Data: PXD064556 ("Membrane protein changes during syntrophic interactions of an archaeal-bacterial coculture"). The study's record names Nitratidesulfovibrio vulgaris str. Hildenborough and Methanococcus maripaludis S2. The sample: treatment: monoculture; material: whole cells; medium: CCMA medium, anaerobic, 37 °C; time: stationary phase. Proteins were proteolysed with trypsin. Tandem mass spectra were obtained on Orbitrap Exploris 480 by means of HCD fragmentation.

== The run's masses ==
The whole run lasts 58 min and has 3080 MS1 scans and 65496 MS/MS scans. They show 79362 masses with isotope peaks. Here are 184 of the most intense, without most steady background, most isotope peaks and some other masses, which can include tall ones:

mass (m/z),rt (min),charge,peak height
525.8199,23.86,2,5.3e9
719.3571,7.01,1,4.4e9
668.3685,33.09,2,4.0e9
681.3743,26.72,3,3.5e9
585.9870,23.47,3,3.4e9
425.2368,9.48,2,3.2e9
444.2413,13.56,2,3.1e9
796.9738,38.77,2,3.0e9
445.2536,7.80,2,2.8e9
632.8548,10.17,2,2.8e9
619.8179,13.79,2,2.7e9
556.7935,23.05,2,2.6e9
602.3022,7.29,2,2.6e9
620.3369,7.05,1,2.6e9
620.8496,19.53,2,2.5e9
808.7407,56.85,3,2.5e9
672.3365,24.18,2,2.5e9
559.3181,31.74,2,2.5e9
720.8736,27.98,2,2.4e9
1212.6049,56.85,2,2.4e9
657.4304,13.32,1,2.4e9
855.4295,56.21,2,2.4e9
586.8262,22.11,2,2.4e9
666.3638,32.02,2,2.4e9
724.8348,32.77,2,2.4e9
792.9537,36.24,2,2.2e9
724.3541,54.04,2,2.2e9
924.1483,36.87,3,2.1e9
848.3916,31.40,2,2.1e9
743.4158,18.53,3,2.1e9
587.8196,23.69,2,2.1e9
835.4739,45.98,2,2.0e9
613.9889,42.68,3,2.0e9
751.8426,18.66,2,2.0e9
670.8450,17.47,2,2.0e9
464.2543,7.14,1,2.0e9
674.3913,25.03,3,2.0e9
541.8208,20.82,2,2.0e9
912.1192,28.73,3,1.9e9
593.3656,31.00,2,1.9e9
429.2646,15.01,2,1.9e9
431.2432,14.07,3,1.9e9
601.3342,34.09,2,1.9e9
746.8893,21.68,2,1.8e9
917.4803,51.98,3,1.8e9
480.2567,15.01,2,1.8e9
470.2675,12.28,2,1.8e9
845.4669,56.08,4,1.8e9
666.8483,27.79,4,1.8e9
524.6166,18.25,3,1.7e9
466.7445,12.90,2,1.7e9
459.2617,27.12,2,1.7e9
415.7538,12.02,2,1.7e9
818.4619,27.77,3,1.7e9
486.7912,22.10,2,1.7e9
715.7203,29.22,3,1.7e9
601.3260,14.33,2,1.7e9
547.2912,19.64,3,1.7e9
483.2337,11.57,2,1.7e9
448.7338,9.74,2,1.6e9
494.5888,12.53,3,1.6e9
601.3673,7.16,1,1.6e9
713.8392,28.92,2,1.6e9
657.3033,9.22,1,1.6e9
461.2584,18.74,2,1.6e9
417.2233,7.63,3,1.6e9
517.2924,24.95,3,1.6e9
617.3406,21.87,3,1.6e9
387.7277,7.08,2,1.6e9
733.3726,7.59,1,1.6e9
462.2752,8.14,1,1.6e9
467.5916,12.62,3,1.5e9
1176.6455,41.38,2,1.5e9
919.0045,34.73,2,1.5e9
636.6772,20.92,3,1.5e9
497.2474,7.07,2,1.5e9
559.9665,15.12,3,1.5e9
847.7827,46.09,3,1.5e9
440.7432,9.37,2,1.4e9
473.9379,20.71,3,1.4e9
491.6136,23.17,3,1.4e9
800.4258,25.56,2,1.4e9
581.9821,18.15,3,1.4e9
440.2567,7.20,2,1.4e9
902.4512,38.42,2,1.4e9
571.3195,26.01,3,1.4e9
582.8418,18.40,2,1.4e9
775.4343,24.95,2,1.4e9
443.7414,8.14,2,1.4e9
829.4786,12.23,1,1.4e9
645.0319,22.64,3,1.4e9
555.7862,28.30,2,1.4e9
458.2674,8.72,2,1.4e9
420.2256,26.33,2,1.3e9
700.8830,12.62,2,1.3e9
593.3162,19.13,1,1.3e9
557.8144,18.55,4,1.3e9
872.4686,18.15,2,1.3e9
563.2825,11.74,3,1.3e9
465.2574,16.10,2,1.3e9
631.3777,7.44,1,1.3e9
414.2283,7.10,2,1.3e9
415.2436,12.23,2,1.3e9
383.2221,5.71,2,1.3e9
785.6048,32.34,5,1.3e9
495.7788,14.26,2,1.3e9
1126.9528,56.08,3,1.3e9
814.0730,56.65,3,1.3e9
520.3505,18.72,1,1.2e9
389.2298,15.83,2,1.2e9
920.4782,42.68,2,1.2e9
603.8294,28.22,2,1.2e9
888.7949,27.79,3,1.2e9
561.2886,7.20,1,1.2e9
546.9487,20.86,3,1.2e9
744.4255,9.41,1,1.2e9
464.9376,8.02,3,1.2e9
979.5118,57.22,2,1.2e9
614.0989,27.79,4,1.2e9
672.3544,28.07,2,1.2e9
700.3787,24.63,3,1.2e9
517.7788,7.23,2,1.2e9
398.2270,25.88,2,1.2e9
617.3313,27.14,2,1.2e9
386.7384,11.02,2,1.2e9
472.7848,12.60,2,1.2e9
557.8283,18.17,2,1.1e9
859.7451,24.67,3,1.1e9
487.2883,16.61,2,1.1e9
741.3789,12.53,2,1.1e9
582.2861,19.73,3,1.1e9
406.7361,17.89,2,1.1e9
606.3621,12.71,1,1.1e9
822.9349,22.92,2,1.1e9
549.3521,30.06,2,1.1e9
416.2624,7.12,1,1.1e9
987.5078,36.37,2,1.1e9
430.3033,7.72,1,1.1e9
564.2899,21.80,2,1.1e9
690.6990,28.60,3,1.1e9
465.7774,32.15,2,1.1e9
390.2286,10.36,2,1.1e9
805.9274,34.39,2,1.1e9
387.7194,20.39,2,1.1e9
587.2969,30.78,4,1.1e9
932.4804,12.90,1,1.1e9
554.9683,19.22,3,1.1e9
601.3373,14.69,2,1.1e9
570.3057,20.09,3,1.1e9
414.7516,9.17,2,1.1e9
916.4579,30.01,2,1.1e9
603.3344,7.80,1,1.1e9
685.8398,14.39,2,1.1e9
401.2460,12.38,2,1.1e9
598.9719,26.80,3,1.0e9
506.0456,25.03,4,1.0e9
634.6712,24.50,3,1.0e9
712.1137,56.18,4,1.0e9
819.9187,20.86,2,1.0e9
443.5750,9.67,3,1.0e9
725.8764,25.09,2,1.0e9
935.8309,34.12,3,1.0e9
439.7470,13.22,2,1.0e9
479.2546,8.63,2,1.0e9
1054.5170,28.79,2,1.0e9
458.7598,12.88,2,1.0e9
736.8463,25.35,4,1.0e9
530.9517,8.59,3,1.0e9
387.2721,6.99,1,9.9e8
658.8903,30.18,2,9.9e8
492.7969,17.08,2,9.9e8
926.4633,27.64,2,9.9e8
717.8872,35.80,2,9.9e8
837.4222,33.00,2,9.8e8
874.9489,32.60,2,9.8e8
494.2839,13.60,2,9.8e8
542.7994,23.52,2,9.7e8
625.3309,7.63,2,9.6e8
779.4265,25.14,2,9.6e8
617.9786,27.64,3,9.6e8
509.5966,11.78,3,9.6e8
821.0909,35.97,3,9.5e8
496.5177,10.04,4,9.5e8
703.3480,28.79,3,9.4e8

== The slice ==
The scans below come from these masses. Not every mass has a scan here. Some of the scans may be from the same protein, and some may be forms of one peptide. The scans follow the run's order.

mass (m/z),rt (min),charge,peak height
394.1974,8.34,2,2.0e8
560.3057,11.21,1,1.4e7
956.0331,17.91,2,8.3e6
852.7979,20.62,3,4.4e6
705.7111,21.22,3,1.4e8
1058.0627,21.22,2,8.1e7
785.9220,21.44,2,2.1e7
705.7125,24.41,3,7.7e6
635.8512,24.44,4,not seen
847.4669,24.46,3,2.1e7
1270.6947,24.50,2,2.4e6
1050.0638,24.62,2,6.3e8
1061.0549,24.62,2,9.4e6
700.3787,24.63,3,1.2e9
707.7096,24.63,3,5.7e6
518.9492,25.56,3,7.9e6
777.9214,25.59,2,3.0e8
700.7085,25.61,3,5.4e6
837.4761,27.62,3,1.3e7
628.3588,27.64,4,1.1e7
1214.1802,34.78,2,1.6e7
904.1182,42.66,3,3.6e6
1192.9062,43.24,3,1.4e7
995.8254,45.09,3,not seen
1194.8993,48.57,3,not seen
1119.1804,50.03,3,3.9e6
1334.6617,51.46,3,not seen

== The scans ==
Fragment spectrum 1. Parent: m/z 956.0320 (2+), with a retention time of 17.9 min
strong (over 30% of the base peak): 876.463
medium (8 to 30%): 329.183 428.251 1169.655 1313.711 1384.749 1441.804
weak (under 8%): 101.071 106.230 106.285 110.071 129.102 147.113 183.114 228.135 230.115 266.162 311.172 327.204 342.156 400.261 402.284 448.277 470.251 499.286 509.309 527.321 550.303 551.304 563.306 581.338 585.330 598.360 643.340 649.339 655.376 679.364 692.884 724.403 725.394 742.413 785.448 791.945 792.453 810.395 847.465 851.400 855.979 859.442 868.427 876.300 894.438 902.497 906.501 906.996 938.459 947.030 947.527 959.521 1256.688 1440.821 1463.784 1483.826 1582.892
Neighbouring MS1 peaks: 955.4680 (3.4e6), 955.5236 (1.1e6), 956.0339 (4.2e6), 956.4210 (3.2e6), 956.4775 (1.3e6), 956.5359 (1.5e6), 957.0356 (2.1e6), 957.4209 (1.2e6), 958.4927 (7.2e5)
Matches:
* VTQVVAGSPIGPNKDTSIK (confidence 99%)
Peaks accounted for: {"y11+": 1169.66, "b4+": 428.25, "y14+": 1384.75, "b3+": 329.18, "y13+": 1313.71, "b3-H2O+": 311.17, "y9+": 959.52, "parent-NH3++": 947.53, "y15+": 1483.83, "b8+": 742.41, "b5+": 527.32, "y12+": 1256.69, "parent-H2O++": 947.03, "y4+": 448.28, "b6+": 598.36, "y8+": 902.50, "y17++": 855.98, "y1-H2O+": 129.10, "y18++ isotope": 907.00, "Imm-Q": 101.07, "y14++": 692.88, "y16++ isotope": 792.45, "y1+": 147.11, "b8-H2O+": 724.40, "QV internal": 228.14, "y11++": 585.33, "y18++": 906.50, "b5-H2O+": 509.31, "y5+": 563.31, "TQ internal": 230.12, "b7+": 655.38, "QVV internal": 327.20, "y16+": 1582.89, "b15+": 1463.78, "y16++": 791.95, "y17-NH3++": 847.47, "b6-NH3+": 581.34, "b2-H2O+": 183.11, "b8-NH3+": 725.39}

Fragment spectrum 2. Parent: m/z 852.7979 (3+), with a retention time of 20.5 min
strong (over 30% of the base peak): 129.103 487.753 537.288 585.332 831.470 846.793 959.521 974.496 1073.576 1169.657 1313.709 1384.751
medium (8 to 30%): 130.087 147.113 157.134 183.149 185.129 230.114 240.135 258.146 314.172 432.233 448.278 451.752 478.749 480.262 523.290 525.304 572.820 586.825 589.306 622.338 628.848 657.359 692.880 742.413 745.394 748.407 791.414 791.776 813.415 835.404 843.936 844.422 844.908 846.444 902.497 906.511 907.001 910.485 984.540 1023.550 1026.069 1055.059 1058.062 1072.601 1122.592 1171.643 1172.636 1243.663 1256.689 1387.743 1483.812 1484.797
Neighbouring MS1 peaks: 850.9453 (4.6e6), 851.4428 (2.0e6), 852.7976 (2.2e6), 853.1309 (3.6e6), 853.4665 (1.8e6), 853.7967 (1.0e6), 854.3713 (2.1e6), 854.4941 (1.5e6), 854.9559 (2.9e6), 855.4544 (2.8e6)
Relative to scan 1, this peptide measures about 645.32 Da heavier. The peaks in common include that scan's y11+, y11++, y12+, y13+, y14+, y14++, y15+ and y18++. Shifted by that mass: scan 1's b3+ to 974.50 (b9+ here), b4+ to 1073.58 (b10+ here), b5+ to 1172.64 (b11+ here), b6+ to 1243.66 (b12+ here), b8+ to 1387.74 (b14+ here).
Matches:
* ALEKM(+15.99)GVTQVVAGSPIGPNKDTSIK (confidence 99%)
Peaks accounted for: {"y11+": 1169.66, "y11++": 585.33, "b10++": 537.29, "y9+": 959.52, "b9++": 487.75, "y13+": 1313.71, "y1-H2O+": 129.10, "parent-CH4SO+++": 831.47, "y14+": 1384.75, "b9+": 974.50, "b10+": 1073.58, "parent-H2O+++": 846.79, "y9++": 480.26, "y4+": 448.28, "y14++": 692.88, "a2+": 157.13, "y8+": 902.50, "y12++": 628.85, "b7+": 745.39, "y20++": 984.54, "y1+": 147.11, "b9-H2O++": 478.75, "b2+": 185.13, "y15++": 742.41, "y13++": 657.36, "y12+": 1256.69, "y21++": 1058.06, "y22+++": 748.41, "EK-H2O internal": 240.14, "b11++": 586.83, "b11+": 1172.64, "y10+": 1072.60, "y18++": 906.51, "b15+": 1484.80, "b8+": 846.44, "y15+": 1483.81, "y21-CH4SO++": 1026.07, "b14+": 1387.74, "b21++": 1055.06, "b3+": 314.17, "b5+": 589.31, "b12++": 622.34, "y1-NH3+": 130.09, "EK internal": 258.15, "y8++": 451.75, "b12+": 1243.66, "b5-CH4SO+": 525.30, "TQ internal": 230.11}

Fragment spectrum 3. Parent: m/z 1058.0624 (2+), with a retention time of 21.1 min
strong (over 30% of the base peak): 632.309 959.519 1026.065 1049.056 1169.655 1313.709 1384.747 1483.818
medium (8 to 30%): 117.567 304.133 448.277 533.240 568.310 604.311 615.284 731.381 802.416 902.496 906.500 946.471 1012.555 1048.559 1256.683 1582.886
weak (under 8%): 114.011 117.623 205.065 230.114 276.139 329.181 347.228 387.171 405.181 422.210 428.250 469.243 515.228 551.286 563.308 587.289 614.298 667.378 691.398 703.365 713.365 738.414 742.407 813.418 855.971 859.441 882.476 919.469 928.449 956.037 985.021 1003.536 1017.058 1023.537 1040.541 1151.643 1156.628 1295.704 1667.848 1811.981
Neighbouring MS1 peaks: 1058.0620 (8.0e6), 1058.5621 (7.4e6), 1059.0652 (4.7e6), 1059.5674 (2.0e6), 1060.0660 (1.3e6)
Relative to scan 2, the neutral mass is about 441.26 Da lighter. Recurring here: scan 2's y9+, y11+, y12+, y13+, y14+, y15+, y15++ and y18++. Moved by the same mass: scan 2's b7+ to 304.13 (b3+ here), b8+ to 405.18 (b4+ here), b9+ to 533.24 (b5+ here), b10+ to 632.31 (b6+ here), b11+ to 731.38 (b7+ here).
Matches:
* M(+15.99)GVTQVVAGSPIGPNKDTSIK (confidence 99%)
Peaks accounted for: {"parent-CH4SO++": 1026.07, "y14+": 1384.75, "y11+": 1169.66, "y13+": 1313.71, "y15+": 1483.82, "parent-H2O++": 1049.06, "y9+": 959.52, "b6+": 632.31, "b3+": 304.13, "b7+": 731.38, "b5+": 533.24, "y4+": 448.28, "y12+": 1256.68, "y18++": 906.50, "y16+": 1582.89, "b8+": 802.42, "b10+": 946.47, "y8+": 902.50, "b6-NH3+": 615.28, "b6-CH4SO+": 568.31, "a6+": 604.31, "b4+": 405.18, "b4-H2O+": 387.17, "b6-H2O+": 614.30, "b2+": 205.07, "b5-H2O+": 515.23, "b7-H2O+": 713.37, "b7-CH4SO+": 667.38, "y5+": 563.31, "b8-CH4SO+": 738.41, "VTQ internal": 329.18, "a3+": 276.14, "b9+": 859.44, "b5-CH4SO+": 469.24, "y18+": 1811.98, "y3+": 347.23, "TQ internal": 230.11, "b17+": 1667.85, "y17++": 855.97, "VTQV internal": 428.25, "y13-H2O+": 1295.70, "y15++": 742.41, "b10-CH4SO+": 882.48, "b19-H2O++": 919.47, "y11-H2O+": 1151.64, "y6+": 691.40, "y19++": 956.04}

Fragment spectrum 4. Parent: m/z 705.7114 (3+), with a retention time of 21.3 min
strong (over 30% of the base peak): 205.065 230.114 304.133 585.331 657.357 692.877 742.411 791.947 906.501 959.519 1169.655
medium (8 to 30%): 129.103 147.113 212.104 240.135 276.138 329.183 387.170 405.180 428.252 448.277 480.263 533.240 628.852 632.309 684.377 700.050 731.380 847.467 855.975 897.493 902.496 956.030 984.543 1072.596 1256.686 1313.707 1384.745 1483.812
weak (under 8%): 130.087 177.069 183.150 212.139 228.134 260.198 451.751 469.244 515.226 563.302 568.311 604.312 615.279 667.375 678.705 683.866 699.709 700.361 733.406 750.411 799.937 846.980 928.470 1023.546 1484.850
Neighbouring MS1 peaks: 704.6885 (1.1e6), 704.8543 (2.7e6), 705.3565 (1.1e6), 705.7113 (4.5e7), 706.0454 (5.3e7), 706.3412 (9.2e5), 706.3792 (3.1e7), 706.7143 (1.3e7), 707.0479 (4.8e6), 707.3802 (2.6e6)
Same neutral mass as scan 3, in a different charge state and at about the same time. Shared peaks include that scan's y12+, y13+, y14+, y15+, y15++, y17++, y18++ and y19++.
Matches:
* M(+15.99)GVTQVVAGSPIGPNKDTSIK (confidence 99%)
Peaks accounted for: {"b3+": 304.13, "y15++": 742.41, "y18++": 906.50, "y11+": 1169.66, "b2+": 205.07, "y14++": 692.88, "y16++": 791.95, "y11++": 585.33, "y9+": 959.52, "TQ internal": 230.11, "y13++": 657.36, "y17++": 855.98, "a3+": 276.14, "y13+": 1313.71, "VTQ internal": 329.18, "y14+": 1384.75, "y8+": 902.50, "y9++": 480.26, "y17-NH3++": 847.47, "y4+": 448.28, "parent-CH4SO+++": 684.38, "b3-CH4SO+": 240.14, "b4-H2O+": 387.17, "y1+": 147.11, "b6+": 632.31, "b4+": 405.18, "y1-H2O+": 129.10, "b5+": 533.24, "VTQV internal": 428.25, "y15+": 1483.81, "y12+": 1256.69, "PN internal": 212.10, "y20++": 984.54, "parent-H2O+++ isotope": 700.05, "y19++": 956.03, "y12++": 628.85, "b7+": 731.38, "y10+": 1072.60, "y18-H2O++": 897.49, "y8++": 451.75, "b5-H2O+": 515.23, "b6-NH3+": 615.28, "QV internal": 228.13, "y15-H2O++": 733.41, "y1-NH3+": 130.09, "b19++": 928.47, "a2+": 177.07, "y2+": 260.20, "y5+": 563.30, "b6-CH4SO+": 568.31, "parent-H2O+++": 699.71, "a6+": 604.31, "b7-CH4SO+": 667.38, "b5-CH4SO+": 469.24, "y14-H2O++": 683.87}

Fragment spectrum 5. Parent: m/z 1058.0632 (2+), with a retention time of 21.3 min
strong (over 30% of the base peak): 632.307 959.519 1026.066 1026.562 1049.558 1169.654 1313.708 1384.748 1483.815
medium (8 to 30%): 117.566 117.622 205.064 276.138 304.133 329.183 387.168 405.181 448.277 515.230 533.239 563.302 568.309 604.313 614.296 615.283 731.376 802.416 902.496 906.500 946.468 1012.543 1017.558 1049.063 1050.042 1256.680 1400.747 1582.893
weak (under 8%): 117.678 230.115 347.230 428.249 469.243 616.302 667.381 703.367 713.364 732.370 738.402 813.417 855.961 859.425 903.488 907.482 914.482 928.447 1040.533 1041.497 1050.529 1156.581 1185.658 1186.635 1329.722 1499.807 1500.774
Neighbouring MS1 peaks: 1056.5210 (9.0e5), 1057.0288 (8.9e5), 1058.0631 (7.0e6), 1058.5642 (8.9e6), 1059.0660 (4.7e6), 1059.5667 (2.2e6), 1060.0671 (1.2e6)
The same neutral mass as scan 4, at another charge and at about the same time. Shared peaks include scan 4's y8+, y9+, y11+, y12+, y13+, y14+, y15+ and y18++.
Matches:
* M(+15.99)GVTQVVAGSPIGPNKDTSIK (confidence 99%)
Peaks accounted for: {"parent-CH4SO++ isotope": 1026.56, "parent-CH4SO++": 1026.07, "y11+": 1169.65, "y14+": 1384.75, "y13+": 1313.71, "y9+": 959.52, "y15+": 1483.82, "b6+": 632.31, "parent-NH3++": 1049.56, "b3+": 304.13, "y4+": 448.28, "b7+": 731.38, "parent-H2O++": 1049.06, "y18++": 906.50, "y12+": 1256.68, "b5+": 533.24, "y8+": 902.50, "b8+": 802.42, "b6-NH3+": 615.28, "b6-CH4SO+": 568.31, "y16+": 1582.89, "a6+": 604.31, "b10+": 946.47, "b4-H2O+": 387.17, "y5+": 563.30, "VTQ internal": 329.18, "b2+": 205.06, "b4+": 405.18, "b6-H2O+": 614.30, "a3+": 276.14, "b5-H2O+": 515.23, "b7-CH4SO+": 667.38, "TQ internal": 230.12, "y3+": 347.23, "b5-CH4SO+": 469.24, "VTQV internal": 428.25, "b7-H2O+": 713.36}

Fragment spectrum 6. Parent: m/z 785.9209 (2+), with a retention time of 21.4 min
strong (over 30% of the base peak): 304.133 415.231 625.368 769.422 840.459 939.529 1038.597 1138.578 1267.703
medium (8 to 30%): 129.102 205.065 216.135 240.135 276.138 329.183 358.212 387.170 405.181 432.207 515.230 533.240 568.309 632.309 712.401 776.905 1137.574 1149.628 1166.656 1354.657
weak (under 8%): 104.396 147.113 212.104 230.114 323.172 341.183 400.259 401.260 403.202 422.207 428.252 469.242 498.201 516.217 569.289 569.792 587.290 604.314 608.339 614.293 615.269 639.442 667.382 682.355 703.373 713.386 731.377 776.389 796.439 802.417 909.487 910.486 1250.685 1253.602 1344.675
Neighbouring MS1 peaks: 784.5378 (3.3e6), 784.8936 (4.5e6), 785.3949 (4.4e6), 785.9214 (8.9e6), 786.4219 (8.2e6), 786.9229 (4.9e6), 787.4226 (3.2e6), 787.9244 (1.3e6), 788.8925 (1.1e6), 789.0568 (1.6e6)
Relative to scan 3, this peptide measures about 544.28 Da lighter. Shared peaks include scan 3's b2+, b3+, b4+, b5+, b6+, b7+ and b8+. Moved by the same mass: scan 3's y6+ to 147.11 (y1+ here), y8+ to 358.21 (y3+ here), y9+ to 415.23 (y4+ here), y11+ to 625.37 (y6+ here), y12+ to 712.40 (y7+ here).
Matches:
* M(+15.99)GVTQVVAGSPIGPNK (confidence 99%)
Peaks accounted for: {"y10+": 939.53, "y9+": 840.46, "b3+": 304.13, "y13+": 1267.70, "y11+": 1038.60, "y8+": 769.42, "y6+": 625.37, "y4+": 415.23, "y1-H2O+": 129.10, "y12+": 1166.66, "b2+": 205.07, "b6+": 632.31, "b4-H2O+": 387.17, "a3+": 276.14, "b5+": 533.24, "b4+": 405.18, "y3+": 358.21, "y7+": 712.40, "b3-CH4SO+": 240.14, "y12-NH3+": 1149.63, "b5-H2O+": 515.23, "b6-CH4SO+": 568.31, "VTQ internal": 329.18, "a6+": 604.31, "b7+": 731.38, "TQ internal": 230.11, "PN internal": 212.10, "b6-H2O+": 614.29, "b8+": 802.42, "y3-NH3+": 341.18, "b5-CH4SO+": 469.24, "y1+": 147.11, "VTQV internal": 428.25, "y13-NH3+": 1250.69, "b5-NH3+": 516.22, "b7-CH4SO+": 667.38, "y6-NH3+": 608.34}

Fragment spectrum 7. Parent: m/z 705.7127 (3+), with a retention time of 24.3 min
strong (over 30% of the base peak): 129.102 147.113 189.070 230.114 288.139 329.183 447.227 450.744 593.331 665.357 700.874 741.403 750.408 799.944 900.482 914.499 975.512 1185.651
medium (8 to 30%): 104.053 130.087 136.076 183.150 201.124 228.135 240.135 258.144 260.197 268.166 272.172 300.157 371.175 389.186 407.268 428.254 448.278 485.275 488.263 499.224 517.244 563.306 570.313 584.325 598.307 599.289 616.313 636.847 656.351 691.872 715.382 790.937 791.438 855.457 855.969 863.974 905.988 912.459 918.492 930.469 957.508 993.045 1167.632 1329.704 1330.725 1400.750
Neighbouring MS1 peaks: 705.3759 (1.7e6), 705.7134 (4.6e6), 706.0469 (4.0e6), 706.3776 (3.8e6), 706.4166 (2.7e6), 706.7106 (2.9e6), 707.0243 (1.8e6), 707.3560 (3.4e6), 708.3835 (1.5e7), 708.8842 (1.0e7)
Same precursor as scan 4, but 3 min later. A modification may sit on another residue here, which would move the fragments between the two sites. Shared peaks include that scan's y1+, y2+, y4+ and y5+.
Matches:
* MGVTQVVAGSPIGP(+15.99)NKDTSIK (confidence 75%)
Peaks accounted for: {"y8-H2O+": 900.48, "y15++": 750.41, "y8-H2O++": 450.74, "b2+": 189.07, "y14++": 700.87, "y1-H2O+": 129.10, "y16++": 799.94, "y11++": 593.33, "y11+": 1185.65, "TQ internal": 230.11, "y9+": 975.51, "y18++": 914.50, "y13++": 665.36, "b3+": 288.14, "y15-H2O++": 741.40, "y1+": 147.11, "VTQ internal": 329.18, "Imm-M": 104.05, "y4+": 448.28, "b4+": 389.19, "b6+": 616.31, "y17++": 863.97, "y11-H2O++": 584.33, "y2+": 260.20, "b5+": 517.24, "b4-H2O+": 371.18, "y8+": 918.49, "y5+": 563.31, "b10-H2O+": 912.46, "y17-NH3++": 855.46, "y11-H2O+": 1167.63, "y13+": 1329.70, "y14-H2O++": 691.87, "y13-H2O++": 656.35, "b6-H2O+": 598.31, "b10+": 930.47, "QV internal": 228.14, "y14+": 1400.75, "PIG internal": 268.17, "y1-NH3+": 130.09, "VT internal": 201.12, "y16-NH3++": 791.44, "y18-NH3++": 905.99, "y9++": 488.26, "VTQV internal": 428.25, "y12++": 636.85, "y16-H2O++": 790.94, "GVT internal": 258.14, "b6-NH3+": 599.29, "b7+": 715.38, "y9-H2O+": 957.51, "GVT-H2O internal": 240.14}

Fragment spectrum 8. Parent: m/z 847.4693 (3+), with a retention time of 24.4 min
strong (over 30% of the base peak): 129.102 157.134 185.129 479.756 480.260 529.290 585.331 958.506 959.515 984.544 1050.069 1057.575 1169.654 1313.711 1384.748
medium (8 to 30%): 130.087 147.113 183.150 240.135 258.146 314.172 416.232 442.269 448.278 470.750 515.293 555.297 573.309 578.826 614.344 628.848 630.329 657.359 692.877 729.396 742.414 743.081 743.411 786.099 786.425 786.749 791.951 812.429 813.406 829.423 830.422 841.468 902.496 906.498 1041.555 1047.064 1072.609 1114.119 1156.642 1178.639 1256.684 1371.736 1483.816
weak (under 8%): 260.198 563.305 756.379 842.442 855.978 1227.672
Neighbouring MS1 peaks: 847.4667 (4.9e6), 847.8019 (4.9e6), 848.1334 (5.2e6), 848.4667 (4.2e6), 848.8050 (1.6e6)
Against scan 2, this peptide measures about 15.99 Da lighter. Shared peaks include that scan's y13+, y13++, y14+, y14++, y15+, y15++, y18++ and y20++. Shifted by that mass, divided by the ion's charge: scan 2's b5+ to 573.31, b7+ to 729.40, b9+ to 958.51, b9++ to 479.76, b10+ to 1057.58.
Matches:
* ALEKMGVTQVVAGSPIGPNKDTSIK (confidence 99%)
Peaks accounted for: {"y11+": 1169.65, "y11++": 585.33, "y9+": 959.52, "y1-H2O+": 129.10, "b9+": 958.51, "y20++": 984.54, "y13+": 1313.71, "y21++": 1050.07, "b10+": 1057.58, "y14+": 1384.75, "b10++": 529.29, "y9++": 480.26, "b2+": 185.13, "a2+": 157.13, "b9++": 479.76, "b5+": 573.31, "b7+": 729.40, "EK-H2O internal": 240.14, "y8+": 902.50, "b9-H2O++": 470.75, "y22+++ isotope": 743.41, "y4+": 448.28, "y18++": 906.50, "y14++": 692.88, "y12++": 628.85, "y1+": 147.11, "y13++": 657.36, "b11++": 578.83, "y15++": 742.41, "parent-H2O+++": 841.47, "y15+": 1483.82, "y22++": 1114.12, "y22+++": 743.08, "y12+": 1256.68, "y23++": 1178.64, "y10+": 1072.61, "b14+": 1371.74, "b11+": 1156.64, "EK internal": 258.15, "b3+": 314.17, "b4+": 442.27, "b5-H2O+": 555.30, "y21-NH3++": 1041.56, "b8-H2O+": 812.43, "b6+": 630.33, "b12++": 614.34, "y16++": 791.95, "y1-NH3+": 130.09, "KMGV internal": 416.23, "b21++": 1047.06, "y2+": 260.20, "y5+": 563.31, "b12+": 1227.67, "y17++": 855.98}

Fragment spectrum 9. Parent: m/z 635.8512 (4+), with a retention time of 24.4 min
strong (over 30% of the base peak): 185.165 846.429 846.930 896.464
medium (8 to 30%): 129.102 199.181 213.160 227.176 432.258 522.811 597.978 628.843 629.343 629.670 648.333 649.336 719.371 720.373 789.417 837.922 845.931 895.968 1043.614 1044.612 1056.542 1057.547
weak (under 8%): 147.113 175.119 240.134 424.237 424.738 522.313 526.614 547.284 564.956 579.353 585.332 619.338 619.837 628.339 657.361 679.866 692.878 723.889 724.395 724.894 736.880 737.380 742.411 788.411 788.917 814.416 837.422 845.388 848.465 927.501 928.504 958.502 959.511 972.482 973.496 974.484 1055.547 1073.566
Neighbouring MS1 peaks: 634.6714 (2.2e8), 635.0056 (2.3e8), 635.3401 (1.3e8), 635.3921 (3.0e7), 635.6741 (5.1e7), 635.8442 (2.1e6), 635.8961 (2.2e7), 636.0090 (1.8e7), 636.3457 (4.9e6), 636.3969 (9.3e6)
The same neutral mass as scan 8, at another charge and at about the same time. The peaks in common include scan 8's b9+, y1+, y9+, y11++, y12++, y13++, y14++ and y15++.
Matches:
* ALEKMGVTQVVAGSPIGPNKDTSIK (confidence 90%)
Peaks accounted for: {"y1-H2O+": 129.10, "y12++ isotope": 629.34, "y12++": 628.84, "y14++": 692.88, "y15++": 742.41, "y12-H2O++": 619.84, "y1+": 147.11, "y13++": 657.36, "y11++": 585.33, "y9+": 959.51, "b9+": 958.50, "y7-NH3+": 788.41}
Looks chimeric with: LVDEARELEKATDAVSR/3 at m/z 634.67, with y1+ 175.12, b2+ 213.16, y4+ 432.26, y5+ 547.28, y6+ 648.33, y7+ 719.37

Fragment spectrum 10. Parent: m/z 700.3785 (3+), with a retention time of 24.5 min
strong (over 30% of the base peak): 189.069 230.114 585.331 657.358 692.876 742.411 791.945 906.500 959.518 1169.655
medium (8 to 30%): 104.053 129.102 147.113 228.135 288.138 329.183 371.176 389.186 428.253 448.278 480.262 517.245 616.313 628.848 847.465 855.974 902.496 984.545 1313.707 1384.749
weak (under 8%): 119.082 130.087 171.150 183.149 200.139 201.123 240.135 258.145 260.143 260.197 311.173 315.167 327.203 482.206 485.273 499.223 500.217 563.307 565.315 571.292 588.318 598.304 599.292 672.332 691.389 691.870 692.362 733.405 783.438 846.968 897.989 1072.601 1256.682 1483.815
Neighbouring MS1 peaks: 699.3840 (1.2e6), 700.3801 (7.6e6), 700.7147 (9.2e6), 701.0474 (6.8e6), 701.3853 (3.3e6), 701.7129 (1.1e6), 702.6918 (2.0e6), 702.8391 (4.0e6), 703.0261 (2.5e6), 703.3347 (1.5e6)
Relative to scan 3, this peptide measures about 16.00 Da lighter. Recurring here: that scan's y11+, y12+, y13+, y14+, y15+, y15++, y17++ and y18++. Moved by the same mass: that scan's b2+ to 189.07, b3+ to 288.14, b4+ to 389.19, b5+ to 517.25, b6+ to 616.31.
Matches:
* MGVTQVVAGSPIGPNKDTSIK (confidence 99%)
Peaks accounted for: {"y15++": 742.41, "y14++": 692.88, "y16++": 791.95, "y11+": 1169.66, "b2+": 189.07, "y11++": 585.33, "y9+": 959.52, "y18++": 906.50, "y13++": 657.36, "TQ internal": 230.11, "b3+": 288.14, "y17++": 855.97, "VTQ internal": 329.18, "y17-NH3++": 847.47, "y1-H2O+": 129.10, "Imm-M": 104.05, "y8+": 902.50, "y1+": 147.11, "y4+": 448.28, "y14+": 1384.75, "b4+": 389.19, "y13+": 1313.71, "b4-H2O+": 371.18, "y20++": 984.55, "y9++": 480.26, "b6+": 616.31, "b5+": 517.25, "y12++": 628.85, "VTQV internal": 428.25, "QV internal": 228.14, "b6-NH3+": 599.29, "y15-H2O++": 733.41, "y10+": 1072.60, "VT internal": 201.12, "b6-H2O+": 598.30, "y12+": 1256.68, "GVT internal": 258.15, "y1-NH3+": 130.09, "VAGS internal": 315.17, "a3+": 260.14, "y17-H2O++": 846.97, "y15+": 1483.82, "GVT-H2O internal": 240.14, "a6+": 588.32, "b5-NH3+": 500.22, "QV-CO internal": 200.14, "y5+": 563.31, "y2+": 260.20, "y18-NH3++": 897.99, "y16-NH3++": 783.44, "VTQ-H2O internal": 311.17, "QVV internal": 327.20}

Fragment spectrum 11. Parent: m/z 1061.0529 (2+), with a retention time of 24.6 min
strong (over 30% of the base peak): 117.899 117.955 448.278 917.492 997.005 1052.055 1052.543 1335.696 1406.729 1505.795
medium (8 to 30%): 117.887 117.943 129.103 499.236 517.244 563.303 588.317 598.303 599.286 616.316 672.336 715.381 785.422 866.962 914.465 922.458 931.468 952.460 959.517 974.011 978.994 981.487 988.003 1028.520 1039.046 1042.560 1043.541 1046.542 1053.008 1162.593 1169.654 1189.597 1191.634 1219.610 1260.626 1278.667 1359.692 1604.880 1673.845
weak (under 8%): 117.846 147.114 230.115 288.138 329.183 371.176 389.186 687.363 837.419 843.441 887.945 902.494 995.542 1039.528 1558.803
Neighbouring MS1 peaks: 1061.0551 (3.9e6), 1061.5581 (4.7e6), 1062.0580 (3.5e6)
Matches: no reliable match

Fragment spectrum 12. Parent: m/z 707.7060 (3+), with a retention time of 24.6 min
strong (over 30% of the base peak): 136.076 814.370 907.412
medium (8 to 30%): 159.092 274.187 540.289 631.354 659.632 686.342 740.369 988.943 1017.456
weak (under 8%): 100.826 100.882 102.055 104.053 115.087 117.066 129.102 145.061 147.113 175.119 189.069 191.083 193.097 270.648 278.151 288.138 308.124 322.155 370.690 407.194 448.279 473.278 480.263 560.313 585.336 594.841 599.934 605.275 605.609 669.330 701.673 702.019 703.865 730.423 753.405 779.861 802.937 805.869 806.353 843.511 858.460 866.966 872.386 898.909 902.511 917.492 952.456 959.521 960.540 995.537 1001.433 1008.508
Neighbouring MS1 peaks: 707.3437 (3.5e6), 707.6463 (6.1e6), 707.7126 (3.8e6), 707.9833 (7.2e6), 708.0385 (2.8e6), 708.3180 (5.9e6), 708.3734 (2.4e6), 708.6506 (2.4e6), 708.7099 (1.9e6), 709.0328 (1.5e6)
Matches: no peptide assigned

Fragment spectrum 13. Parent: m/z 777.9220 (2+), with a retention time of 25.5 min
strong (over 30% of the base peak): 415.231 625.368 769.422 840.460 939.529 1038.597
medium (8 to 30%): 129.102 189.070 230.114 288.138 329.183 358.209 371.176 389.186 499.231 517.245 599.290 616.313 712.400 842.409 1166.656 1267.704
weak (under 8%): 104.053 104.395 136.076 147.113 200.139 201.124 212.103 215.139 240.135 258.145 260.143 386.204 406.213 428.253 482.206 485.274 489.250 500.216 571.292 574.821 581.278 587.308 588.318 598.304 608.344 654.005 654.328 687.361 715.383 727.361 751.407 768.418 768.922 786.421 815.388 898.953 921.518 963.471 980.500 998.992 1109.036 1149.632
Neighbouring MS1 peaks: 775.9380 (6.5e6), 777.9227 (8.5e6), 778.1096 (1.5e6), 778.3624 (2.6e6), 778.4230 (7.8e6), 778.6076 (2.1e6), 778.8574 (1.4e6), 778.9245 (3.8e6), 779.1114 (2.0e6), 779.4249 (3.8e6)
Against scan 6, the neutral mass is about 16.00 Da lighter. Recurring here: that scan's y6+, y7+, y8+, y9+, y10+, y11+, y12+ and y13+. Shifted by that mass: that scan's b2+ to 189.07, b3+ to 288.14, b4+ to 389.19, b5+ to 517.25, b6+ to 616.31.
Matches:
* MGVTQVVAGSPIGPNK (confidence 99%)
Peaks accounted for: {"y10+": 939.53, "y9+": 840.46, "y8+": 769.42, "y11+": 1038.60, "y6+": 625.37, "y4+": 415.23, "TQ internal": 230.11, "y12+": 1166.66, "b6+": 616.31, "b5+": 517.25, "b2+": 189.07, "b3+": 288.14, "y1-H2O+": 129.10, "VTQ internal": 329.18, "y13+": 1267.70, "y7+": 712.40, "b4-H2O+": 371.18, "y3+": 358.21, "b4+": 389.19, "b6-NH3+": 599.29, "b5-H2O+": 499.23, "b6-H2O+": 598.30, "a6+": 588.32, "y12-NH3+": 1149.63, "b5-NH3+": 500.22, "VTQV internal": 428.25, "parent-H2O++": 768.92, "b7+": 715.38, "GVT internal": 258.15, "VT internal": 201.12, "GVT-H2O internal": 240.14, "y1+": 147.11, "y10-H2O+": 921.52, "GVTQ internal": 386.20, "PN internal": 212.10, "a3+": 260.14, "Imm-M": 104.05, "y8-H2O+": 751.41, "y12-H2O++": 574.82, "y6-NH3+": 608.34, "a5+": 489.25, "b8+": 786.42}

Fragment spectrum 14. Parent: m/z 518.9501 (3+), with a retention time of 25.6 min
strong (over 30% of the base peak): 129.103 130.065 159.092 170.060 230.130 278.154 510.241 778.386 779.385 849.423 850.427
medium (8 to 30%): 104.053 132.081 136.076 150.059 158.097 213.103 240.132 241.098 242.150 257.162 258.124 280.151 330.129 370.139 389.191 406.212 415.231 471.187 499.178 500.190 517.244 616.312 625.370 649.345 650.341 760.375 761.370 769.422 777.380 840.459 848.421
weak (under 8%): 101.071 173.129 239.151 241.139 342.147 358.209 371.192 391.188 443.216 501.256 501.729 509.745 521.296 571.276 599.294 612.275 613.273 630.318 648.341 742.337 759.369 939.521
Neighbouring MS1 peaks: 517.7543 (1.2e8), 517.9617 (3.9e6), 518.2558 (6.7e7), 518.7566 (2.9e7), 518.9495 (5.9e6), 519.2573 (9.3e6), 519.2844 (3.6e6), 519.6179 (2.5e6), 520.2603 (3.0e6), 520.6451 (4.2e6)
Same neutral mass as scan 13, at another charge and at about the same time. Shared peaks include that scan's b5+, b6+, y3+, y4+, y6+, y8+, y9+ and y10+.
Matches:
* MGVTQVVAGSPIGPNK (confidence 90%)
Peaks accounted for: {"y1-H2O+": 129.10, "y9+": 840.46, "b6+": 616.31, "y6+": 625.37, "y8+": 769.42, "y4+": 415.23, "b5+": 517.24, "b4+": 389.19, "Imm-M": 104.05, "Imm-Q": 101.07, "y10+": 939.52, "b6-NH3+": 599.29, "y3+": 358.21}
Looks chimeric with: WAEELQKM/2 at m/z 517.75, with y1+ 150.06, b2+ 258.12, y2+ 278.15, y3+ 406.21, y5+ 648.34, y6+ 777.38, y7+ 848.42

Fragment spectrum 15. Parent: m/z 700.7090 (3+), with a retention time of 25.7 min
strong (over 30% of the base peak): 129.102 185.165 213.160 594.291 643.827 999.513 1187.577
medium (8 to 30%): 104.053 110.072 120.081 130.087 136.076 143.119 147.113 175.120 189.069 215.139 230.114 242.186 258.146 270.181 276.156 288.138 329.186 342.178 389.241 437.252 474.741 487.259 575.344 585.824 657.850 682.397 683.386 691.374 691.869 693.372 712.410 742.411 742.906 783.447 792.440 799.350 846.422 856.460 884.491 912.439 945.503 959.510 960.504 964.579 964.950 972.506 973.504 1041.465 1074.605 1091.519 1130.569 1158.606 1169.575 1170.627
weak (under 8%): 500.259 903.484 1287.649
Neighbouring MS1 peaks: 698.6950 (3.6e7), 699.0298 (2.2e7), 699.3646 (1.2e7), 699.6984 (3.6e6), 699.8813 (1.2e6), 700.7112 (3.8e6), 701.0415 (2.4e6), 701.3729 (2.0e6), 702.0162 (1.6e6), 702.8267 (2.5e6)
Relative to scan 10, the neutral mass is about 0.99 Da heavier. Recurring here: scan 10's b2+, b3+ and y1+. Moved by the same mass, divided by the ion's charge: scan 10's y8+ to 903.48, y9+ to 960.50, y11+ to 1170.63, y11++ to 585.82, y13++ to 657.85.
Matches:
* MGVTQVVAGSPIGPN(+0.98)KDTSIK (confidence 90%)
Peaks accounted for: {"y1-H2O+": 129.10, "y1+": 147.11, "y15++": 742.91, "y11++": 585.82, "VVA internal": 270.18, "y9+": 960.50, "y14++": 693.37, "b19-NH3++": 912.44, "y11+": 1170.63, "y16++": 792.44, "b2+": 189.07, "GVT internal": 258.15, "Imm-M": 104.05, "y17++": 856.46, "y1-NH3+": 130.09, "b3+": 288.14, "y13++": 657.85, "y2-H2O+": 242.19, "y8+": 903.48}

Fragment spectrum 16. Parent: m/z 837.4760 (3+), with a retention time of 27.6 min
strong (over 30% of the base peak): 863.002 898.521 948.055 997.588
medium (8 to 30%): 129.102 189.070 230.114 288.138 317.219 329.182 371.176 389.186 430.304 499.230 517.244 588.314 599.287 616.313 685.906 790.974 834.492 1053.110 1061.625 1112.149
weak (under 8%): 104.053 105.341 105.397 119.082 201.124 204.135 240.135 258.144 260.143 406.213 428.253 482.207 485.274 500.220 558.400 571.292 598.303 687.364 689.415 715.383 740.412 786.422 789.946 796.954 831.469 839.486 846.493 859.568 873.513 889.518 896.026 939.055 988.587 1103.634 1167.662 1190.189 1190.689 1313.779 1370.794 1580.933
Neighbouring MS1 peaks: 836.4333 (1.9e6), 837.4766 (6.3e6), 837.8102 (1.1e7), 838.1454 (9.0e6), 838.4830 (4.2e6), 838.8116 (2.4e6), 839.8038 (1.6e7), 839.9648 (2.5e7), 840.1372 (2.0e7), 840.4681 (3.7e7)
Against scan 10, the neutral mass is about 411.29 Da heavier. Recurring here: that scan's b2+, b3+, b4+, b5+ and b6+. Shifted by that mass, divided by the ion's charge: scan 10's y1+ to 558.40 (y5+ here), y4+ to 859.57 (y8+ here), y8+ to 1313.78 (y12+ here), y9+ to 1370.79 (y13+ here), y9++ to 685.91 (y13++ here).
Matches:
* MGVTQVVAGSPIGPNKDTSIKLIGK (confidence 99%)
Peaks accounted for: {"y19++": 948.06, "y18++": 898.52, "y20++": 997.59, "y17++": 863.00, "y15++": 790.97, "y22++": 1112.15, "b2+": 189.07, "y21++": 1061.63, "TQ internal": 230.11, "b3+": 288.14, "b6+": 616.31, "y1-H2O+": 129.10, "b5+": 517.24, "b4+": 389.19, "VTQ internal": 329.18, "y21-NH3++": 1053.11, "y13++": 685.91, "b4-H2O+": 371.18, "y4+": 430.30, "y3+": 317.22, "y16++": 834.49, "b5-H2O+": 499.23, "b6-NH3+": 599.29, "y13+": 1370.79, "y2+": 204.14, "b6-H2O+": 598.30, "y19-H2O++": 939.06, "b5-NH3+": 500.22, "y24++ isotope": 1190.69, "Imm-M": 104.05, "y5+": 558.40, "y12+": 1313.78, "b7+": 715.38, "VTQV internal": 428.25, "GVT internal": 258.14, "y15+": 1580.93, "parent-H2O+++": 831.47, "y8+": 859.57, "y22-NH3++": 1103.63, "y18-H2O++": 889.52, "y20-H2O++": 988.59, "VT internal": 201.12, "a3+": 260.14, "b8+": 786.42, "y24++": 1190.19, "GVT-H2O internal": 240.14}

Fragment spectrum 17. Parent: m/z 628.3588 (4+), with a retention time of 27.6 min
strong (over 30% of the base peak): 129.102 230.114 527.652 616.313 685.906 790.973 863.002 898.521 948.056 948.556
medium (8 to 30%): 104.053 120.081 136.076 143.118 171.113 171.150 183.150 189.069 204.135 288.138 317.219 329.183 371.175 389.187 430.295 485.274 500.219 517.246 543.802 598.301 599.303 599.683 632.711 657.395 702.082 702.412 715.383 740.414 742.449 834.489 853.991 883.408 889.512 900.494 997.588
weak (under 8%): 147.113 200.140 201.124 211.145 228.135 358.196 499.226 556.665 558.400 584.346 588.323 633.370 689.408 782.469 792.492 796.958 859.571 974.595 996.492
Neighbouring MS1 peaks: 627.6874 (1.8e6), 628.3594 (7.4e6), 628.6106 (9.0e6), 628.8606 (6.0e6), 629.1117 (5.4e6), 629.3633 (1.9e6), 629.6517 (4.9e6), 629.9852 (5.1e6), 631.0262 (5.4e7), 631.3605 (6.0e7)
Same neutral mass as scan 16, in a different charge state and at about the same time. Recurring here: that scan's y8+, y13++, y15++, y16++, y17++, y18++, y19++ and y20++.
Matches:
* MGVTQVVAGSPIGPNKDTSIKLIGK (confidence 99%)
Peaks accounted for: {"y18++": 898.52, "y15++": 790.97, "y17++": 863.00, "y13++": 685.91, "y19++ isotope": 948.56, "b6+": 616.31, "y15+++": 527.65, "y19++": 948.06, "y1-H2O+": 129.10, "TQ internal": 230.11, "b2+": 189.07, "b5+": 517.25, "Imm-M": 104.05, "VTQ internal": 329.18, "y20++": 997.59, "b3+": 288.14, "y14++": 742.45, "y3+": 317.22, "PI-CO internal": 183.15, "y12++": 657.40, "y2+": 204.14, "b7+": 715.38, "VA internal": 171.11, "y16++": 834.49, "y18-H2O++": 889.51, "b4+": 389.19, "VA-CO internal": 143.12, "b4-H2O+": 371.18, "b6-H2O+": 598.30, "b5-NH3+": 500.22, "y17-H2O++": 853.99, "y1+": 147.11, "QV internal": 228.14, "a6+": 588.32, "y5+": 558.40, "QV-CO internal": 200.14, "y9+": 974.60, "y15-NH3++": 782.47, "VT internal": 201.12, "y16+++": 556.67, "y8+": 859.57, "PI internal": 211.15}

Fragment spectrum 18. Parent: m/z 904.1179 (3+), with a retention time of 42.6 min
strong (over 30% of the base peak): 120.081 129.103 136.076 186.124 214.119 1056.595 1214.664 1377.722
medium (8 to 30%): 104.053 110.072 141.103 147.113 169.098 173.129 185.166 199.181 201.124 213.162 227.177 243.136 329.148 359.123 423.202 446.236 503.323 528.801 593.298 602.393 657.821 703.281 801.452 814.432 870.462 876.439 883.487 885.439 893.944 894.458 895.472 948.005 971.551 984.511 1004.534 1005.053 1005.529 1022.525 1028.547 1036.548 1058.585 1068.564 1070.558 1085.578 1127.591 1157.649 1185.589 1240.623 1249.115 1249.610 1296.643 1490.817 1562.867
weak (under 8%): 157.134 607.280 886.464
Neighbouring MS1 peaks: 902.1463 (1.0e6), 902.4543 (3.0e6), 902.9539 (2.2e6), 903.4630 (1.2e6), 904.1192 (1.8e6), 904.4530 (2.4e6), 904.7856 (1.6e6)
Matches:
* NVDENMLEGFALYGTPEEVVEKVK (confidence 99%)
Peaks accounted for: {"a2+": 186.12, "y9+": 1056.60, "y11+": 1214.66, "Imm-Y": 136.08, "y1-H2O+": 129.10, "y12+": 1377.72, "b2+": 214.12, "Imm-F": 120.08, "y22++ isotope": 1249.61, "y9++": 528.80, "y22++": 1249.12, "y1+": 147.11, "y10+": 1157.65, "y13+": 1490.82, "DEN internal": 359.12, "y17++": 948.01, "b3+": 329.15, "y4+": 503.32, "y16++": 883.49, "LE internal": 243.14, "b6+": 703.28, "y18++": 1004.53, "y22-NH3++": 1240.62, "y5+": 602.39, "Imm-M": 104.05}

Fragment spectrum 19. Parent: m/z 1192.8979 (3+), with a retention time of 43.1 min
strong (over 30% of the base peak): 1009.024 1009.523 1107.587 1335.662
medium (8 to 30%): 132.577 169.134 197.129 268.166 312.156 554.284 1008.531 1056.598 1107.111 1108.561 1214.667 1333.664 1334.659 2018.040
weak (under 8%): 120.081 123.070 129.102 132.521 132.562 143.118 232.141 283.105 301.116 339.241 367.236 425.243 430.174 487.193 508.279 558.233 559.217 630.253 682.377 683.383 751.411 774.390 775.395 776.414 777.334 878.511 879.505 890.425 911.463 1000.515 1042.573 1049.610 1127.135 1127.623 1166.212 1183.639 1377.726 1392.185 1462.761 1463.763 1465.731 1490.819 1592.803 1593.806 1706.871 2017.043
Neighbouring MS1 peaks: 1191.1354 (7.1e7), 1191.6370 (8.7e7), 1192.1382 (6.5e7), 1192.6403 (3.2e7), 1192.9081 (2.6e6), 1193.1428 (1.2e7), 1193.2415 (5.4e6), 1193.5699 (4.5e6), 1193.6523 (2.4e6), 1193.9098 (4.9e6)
Compared with scan 18, this peptide measures about 866.34 Da heavier. The peaks in common include that scan's y9+, y11+, y12+ and y13+.
Matches:
* EGNFGAAFGNVDENM(+15.99)LEGFALYGTPEEVVEKVK (confidence 60%)
Peaks accounted for: {"y11+": 1214.67, "y9+": 1056.60, "y12+": 1377.73, "b7-NH3+": 630.25, "b3+": 301.12, "b6-NH3+": 559.22, "y25++": 1392.19, "Imm-F": 120.08, "b5-H2O+": 487.19, "b3-H2O+": 283.11, "y1-H2O+": 129.10, "b6-H2O+": 558.23, "y13+": 1490.82, "b4-H2O+": 430.17}

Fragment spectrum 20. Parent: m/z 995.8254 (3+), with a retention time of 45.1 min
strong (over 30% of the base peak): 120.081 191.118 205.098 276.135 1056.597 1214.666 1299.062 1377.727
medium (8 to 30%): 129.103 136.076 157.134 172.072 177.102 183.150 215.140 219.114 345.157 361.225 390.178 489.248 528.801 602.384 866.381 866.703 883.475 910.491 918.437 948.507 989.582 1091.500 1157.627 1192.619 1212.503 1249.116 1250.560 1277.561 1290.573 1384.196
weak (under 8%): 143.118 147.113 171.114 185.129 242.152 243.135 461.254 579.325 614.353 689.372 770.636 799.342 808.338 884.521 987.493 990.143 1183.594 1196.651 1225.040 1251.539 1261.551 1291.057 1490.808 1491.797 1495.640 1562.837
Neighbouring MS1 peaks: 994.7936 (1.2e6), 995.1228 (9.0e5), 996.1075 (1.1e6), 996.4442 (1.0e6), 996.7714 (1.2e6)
Compared with scan 18, the neutral mass is about 275.12 Da heavier. Recurring here: that scan's y5+, y9+, y9++, y11+, y12+, y13+, y16++ and y22++. Shifted by that mass: that scan's b2+ to 489.25 (b5+ here).
Matches:
* AFGNVDENMLEGFALYGTPEEVVEKVK (confidence 99%)
Peaks accounted for: {"b3+": 276.14, "Imm-F": 120.08, "y9+": 1056.60, "y11+": 1214.67, "FG internal": 205.10, "a2+": 191.12, "y12+": 1377.73, "Imm-Y": 136.08, "y9++": 528.80, "y1-H2O+": 129.10, "FG-CO internal": 177.10, "y22++": 1249.12, "b5+": 489.25, "b12+": 1277.56, "b2+": 219.11, "AL-CO internal": 157.13, "b4+": 390.18, "y25++": 1384.20, "y16++": 883.48, "LE-CO internal": 215.14, "y5+": 602.38, "GN internal": 172.07, "a5+": 461.25, "AL internal": 185.13, "parent-NH3+++": 990.14, "y13+": 1490.81, "y12++": 689.37, "y10++": 579.33, "y1+": 147.11, "y11-H2O+": 1196.65, "LE internal": 243.14}

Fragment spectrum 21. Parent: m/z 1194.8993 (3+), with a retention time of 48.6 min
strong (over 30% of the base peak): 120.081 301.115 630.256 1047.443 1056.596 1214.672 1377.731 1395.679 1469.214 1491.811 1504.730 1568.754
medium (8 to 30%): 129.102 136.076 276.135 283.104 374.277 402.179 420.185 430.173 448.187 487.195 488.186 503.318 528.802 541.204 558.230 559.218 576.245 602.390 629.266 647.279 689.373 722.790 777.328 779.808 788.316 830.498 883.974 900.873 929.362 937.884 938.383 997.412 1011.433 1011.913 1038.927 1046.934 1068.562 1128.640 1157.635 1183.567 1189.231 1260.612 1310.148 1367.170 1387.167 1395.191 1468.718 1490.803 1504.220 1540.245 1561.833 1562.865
Matches:
* EGNFGAAFGNVDENMLEGFALYGTPEEVVEKVK + a sodium ion in place of a proton (+21.982 Da) (site open) (confidence 40%)
Peaks accounted for: {"y11+": 1214.67, "y9+": 1056.60, "y12+": 1377.73, "y26++ isotope": 1469.21, "b11-NH3+": 1047.44, "b3+": 301.12, "b7-NH3+": 630.26, "y13+ isotope": 1491.81, "Imm-F": 120.08, "b6-NH3+": 559.22, "y1-H2O+": 129.10, "y13+": 1490.80, "parent-NH3+++": 1189.23, "y10+": 1157.64, "y4+": 503.32, "b3-H2O+": 283.10, "y5+": 602.39, "b5-H2O+": 487.20, "y26++": 1468.72, "b4-H2O+": 430.17, "b6-H2O+": 558.23, "y12++": 689.37, "b7-H2O+": 629.27, "y9++": 528.80, "y25++": 1395.19, "FGA internal": 276.14, "y14+": 1561.83, "b8-NH3+": 777.33, "b7+": 647.28, "y3+": 374.28, "b6+": 576.25, "y27++": 1504.22, "b5-NH3+": 488.19, "y7+": 830.50, "b4+": 448.19, "Imm-Y": 136.08}

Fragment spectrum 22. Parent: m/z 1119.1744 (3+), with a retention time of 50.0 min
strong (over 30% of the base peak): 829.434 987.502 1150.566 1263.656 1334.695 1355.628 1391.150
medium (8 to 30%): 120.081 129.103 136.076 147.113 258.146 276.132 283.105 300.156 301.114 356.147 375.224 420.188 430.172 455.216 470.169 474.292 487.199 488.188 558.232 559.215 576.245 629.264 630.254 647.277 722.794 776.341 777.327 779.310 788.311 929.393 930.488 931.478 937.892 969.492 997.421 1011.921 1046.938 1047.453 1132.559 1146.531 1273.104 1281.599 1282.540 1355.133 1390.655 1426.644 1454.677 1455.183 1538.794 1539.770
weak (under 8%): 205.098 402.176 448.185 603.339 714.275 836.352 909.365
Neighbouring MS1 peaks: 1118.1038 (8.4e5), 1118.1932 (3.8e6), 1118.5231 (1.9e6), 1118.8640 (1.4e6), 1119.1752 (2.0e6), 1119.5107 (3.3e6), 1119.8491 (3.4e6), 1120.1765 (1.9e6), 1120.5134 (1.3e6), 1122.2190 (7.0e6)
Matches:
* EGNFGAAFGNVDENMLEGFALYGTPEEVVEK + a sodium ion in place of a proton (+21.982 Da) (site open) (confidence 90%)
Peaks accounted for: {"y9+": 987.50, "y10+": 1150.57, "y7+": 829.43, "y11+": 1263.66, "y12+": 1334.70, "y25++ isotope": 1391.15, "y24++ isotope": 1355.63, "Imm-F": 120.08, "y27++ isotope": 1455.18, "b7-NH3+": 630.25, "y23++": 1281.60, "b3+": 301.11, "y1-H2O+": 129.10, "y3+": 375.22, "y8+": 930.49, "y24++": 1355.13, "y25++": 1390.66, "b3-H2O+": 283.11, "y4+": 474.29, "b6-NH3+": 559.22, "b6-H2O+": 558.23, "b7-H2O+": 629.26, "Imm-Y": 136.08, "b5-H2O+": 487.20, "y14+": 1538.79, "b4-H2O+": 430.17, "y27++": 1454.68, "b8-NH3+": 777.33, "b11-NH3+": 1047.45, "b7+": 647.28, "PEEV internal": 455.22, "y1+": 147.11, "PEE internal": 356.15, "a4+": 420.19, "y9-H2O+": 969.49, "b8-H2O+": 776.34, "y2-H2O+": 258.15, "y20++": 1146.53, "b5-NH3+": 488.19, "b6+": 576.25, "y10-H2O+": 1132.56, "LEG internal": 300.16, "y23-NH3++": 1273.10, "FG internal": 205.10, "b4+": 448.19, "y5+": 603.34}

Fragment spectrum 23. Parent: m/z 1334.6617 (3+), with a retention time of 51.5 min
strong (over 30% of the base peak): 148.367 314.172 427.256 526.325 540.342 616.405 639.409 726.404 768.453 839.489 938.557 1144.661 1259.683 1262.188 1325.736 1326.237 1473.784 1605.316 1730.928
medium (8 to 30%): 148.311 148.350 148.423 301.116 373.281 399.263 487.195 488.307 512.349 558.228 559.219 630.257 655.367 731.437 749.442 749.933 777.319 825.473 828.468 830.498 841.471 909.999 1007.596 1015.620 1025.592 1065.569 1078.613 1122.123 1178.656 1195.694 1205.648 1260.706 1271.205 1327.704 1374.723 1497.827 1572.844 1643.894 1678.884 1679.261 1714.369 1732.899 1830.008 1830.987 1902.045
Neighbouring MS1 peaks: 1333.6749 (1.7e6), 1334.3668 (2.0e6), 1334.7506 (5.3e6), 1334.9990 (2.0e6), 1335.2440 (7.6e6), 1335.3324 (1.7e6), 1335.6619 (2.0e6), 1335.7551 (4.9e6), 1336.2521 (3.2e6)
Matches:
* EGNFGAAFGNVDENMLEGFALYGTPEEVVEKVKALEK (confidence 60%)
Peaks accounted for: {"b7-NH3+": 630.26, "y13++": 749.44, "b6-NH3+": 559.22, "y7-H2O++": 399.26, "b5-H2O+": 487.20, "b6-H2O+": 558.23, "b3+": 301.12, "y16++": 910.00, "y15++": 828.47, "b8-NH3+": 777.32}
Looks chimeric with: LAEIIVEAVSAVVDDEGKVDKDLIK/2 at m/z 1334.74, with b3+ 314.17, y3+ 373.28, b4+ 427.26, y4+ 488.31, b5+ 540.34, y5+ 616.41, b6+ 639.41, y6+ 731.44, b7+ 768.45, y7+ 830.50, b8+ 839.49, b9+ 938.56, y9+ 1015.62, b10+ 1025.59, y10+ 1144.66, b12+ 1195.69, y11+ 1259.68, y12+ 1374.72, y13+ 1473.78, y15+ 1643.89, y16+ 1730.93

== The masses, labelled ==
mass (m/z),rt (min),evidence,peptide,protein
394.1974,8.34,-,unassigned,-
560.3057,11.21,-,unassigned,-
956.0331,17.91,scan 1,VTQVVAGSPIGPNKDTSIK,mer
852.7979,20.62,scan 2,ALEKM(+15.99)GVTQVVAGSPIGPNKDTSIK,mer
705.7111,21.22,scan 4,M(+15.99)GVTQVVAGSPIGPNKDTSIK,mer
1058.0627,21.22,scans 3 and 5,M(+15.99)GVTQVVAGSPIGPNKDTSIK,mer
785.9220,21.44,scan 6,M(+15.99)GVTQVVAGSPIGPNK,mer
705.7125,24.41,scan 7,MGVTQVVAGSPIGP(+15.99)NKDTSIK (uncertain),"mer, if the peptide is right"
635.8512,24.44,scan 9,ALEKMGVTQVVAGSPIGPNKDTSIK,mer
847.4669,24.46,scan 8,ALEKMGVTQVVAGSPIGPNKDTSIK,mer
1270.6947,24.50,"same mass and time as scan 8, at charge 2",ALEKMGVTQVVAGSPIGPNKDTSIK,mer
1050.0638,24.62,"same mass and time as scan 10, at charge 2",MGVTQVVAGSPIGPNKDTSIK,mer
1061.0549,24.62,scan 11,unassigned,-
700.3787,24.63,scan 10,MGVTQVVAGSPIGPNKDTSIK,mer
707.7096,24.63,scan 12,unassigned,-
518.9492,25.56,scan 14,MGVTQVVAGSPIGPNK,mer
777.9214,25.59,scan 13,MGVTQVVAGSPIGPNK,mer
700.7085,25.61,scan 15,MGVTQVVAGSPIGPN(+0.98)KDTSIK,mer
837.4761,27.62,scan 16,MGVTQVVAGSPIGPNKDTSIKLIGK,mer
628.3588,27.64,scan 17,MGVTQVVAGSPIGPNKDTSIKLIGK,mer
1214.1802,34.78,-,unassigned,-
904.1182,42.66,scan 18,NVDENMLEGFALYGTPEEVVEKVK,mer
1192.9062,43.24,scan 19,EGNFGAAFGNVDENM(+15.99)LEGFALYGTPEEVVEKVK (uncertain),"mer, if the peptide is right"
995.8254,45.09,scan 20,AFGNVDENMLEGFALYGTPEEVVEKVK,mer
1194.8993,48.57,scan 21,"EGNFGAAFGNVDENMLEGFALYGTPEEVVEKVK, carrying a sodium ion in place of a proton (+21.982 Da) at an undetermined site (only a guess)","mer, if the peptide is right"
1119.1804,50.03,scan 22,EGNFGAAFGNVDENMLEGFALYGTPEEVVEK with a sodium ion in place of a proton (+21.982 Da); the site is not settled,mer
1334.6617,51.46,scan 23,EGNFGAAFGNVDENMLEGFALYGTPEEVVEKVKALEK (uncertain),"mer, if the peptide is right"

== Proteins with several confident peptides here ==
- Scans 1, 2, 3, 4, 5, 6, 8, 9, 10, 13, 14, 15, 16, 17, 18, 20 and 22: 8 peptides of 5,10-methylenetetrahydromethanopterin reductase (mer, Q6M159). These scans cover residues 253-314 of its 320 residues. Scans 7, 19, 21 and 23 may belong here too.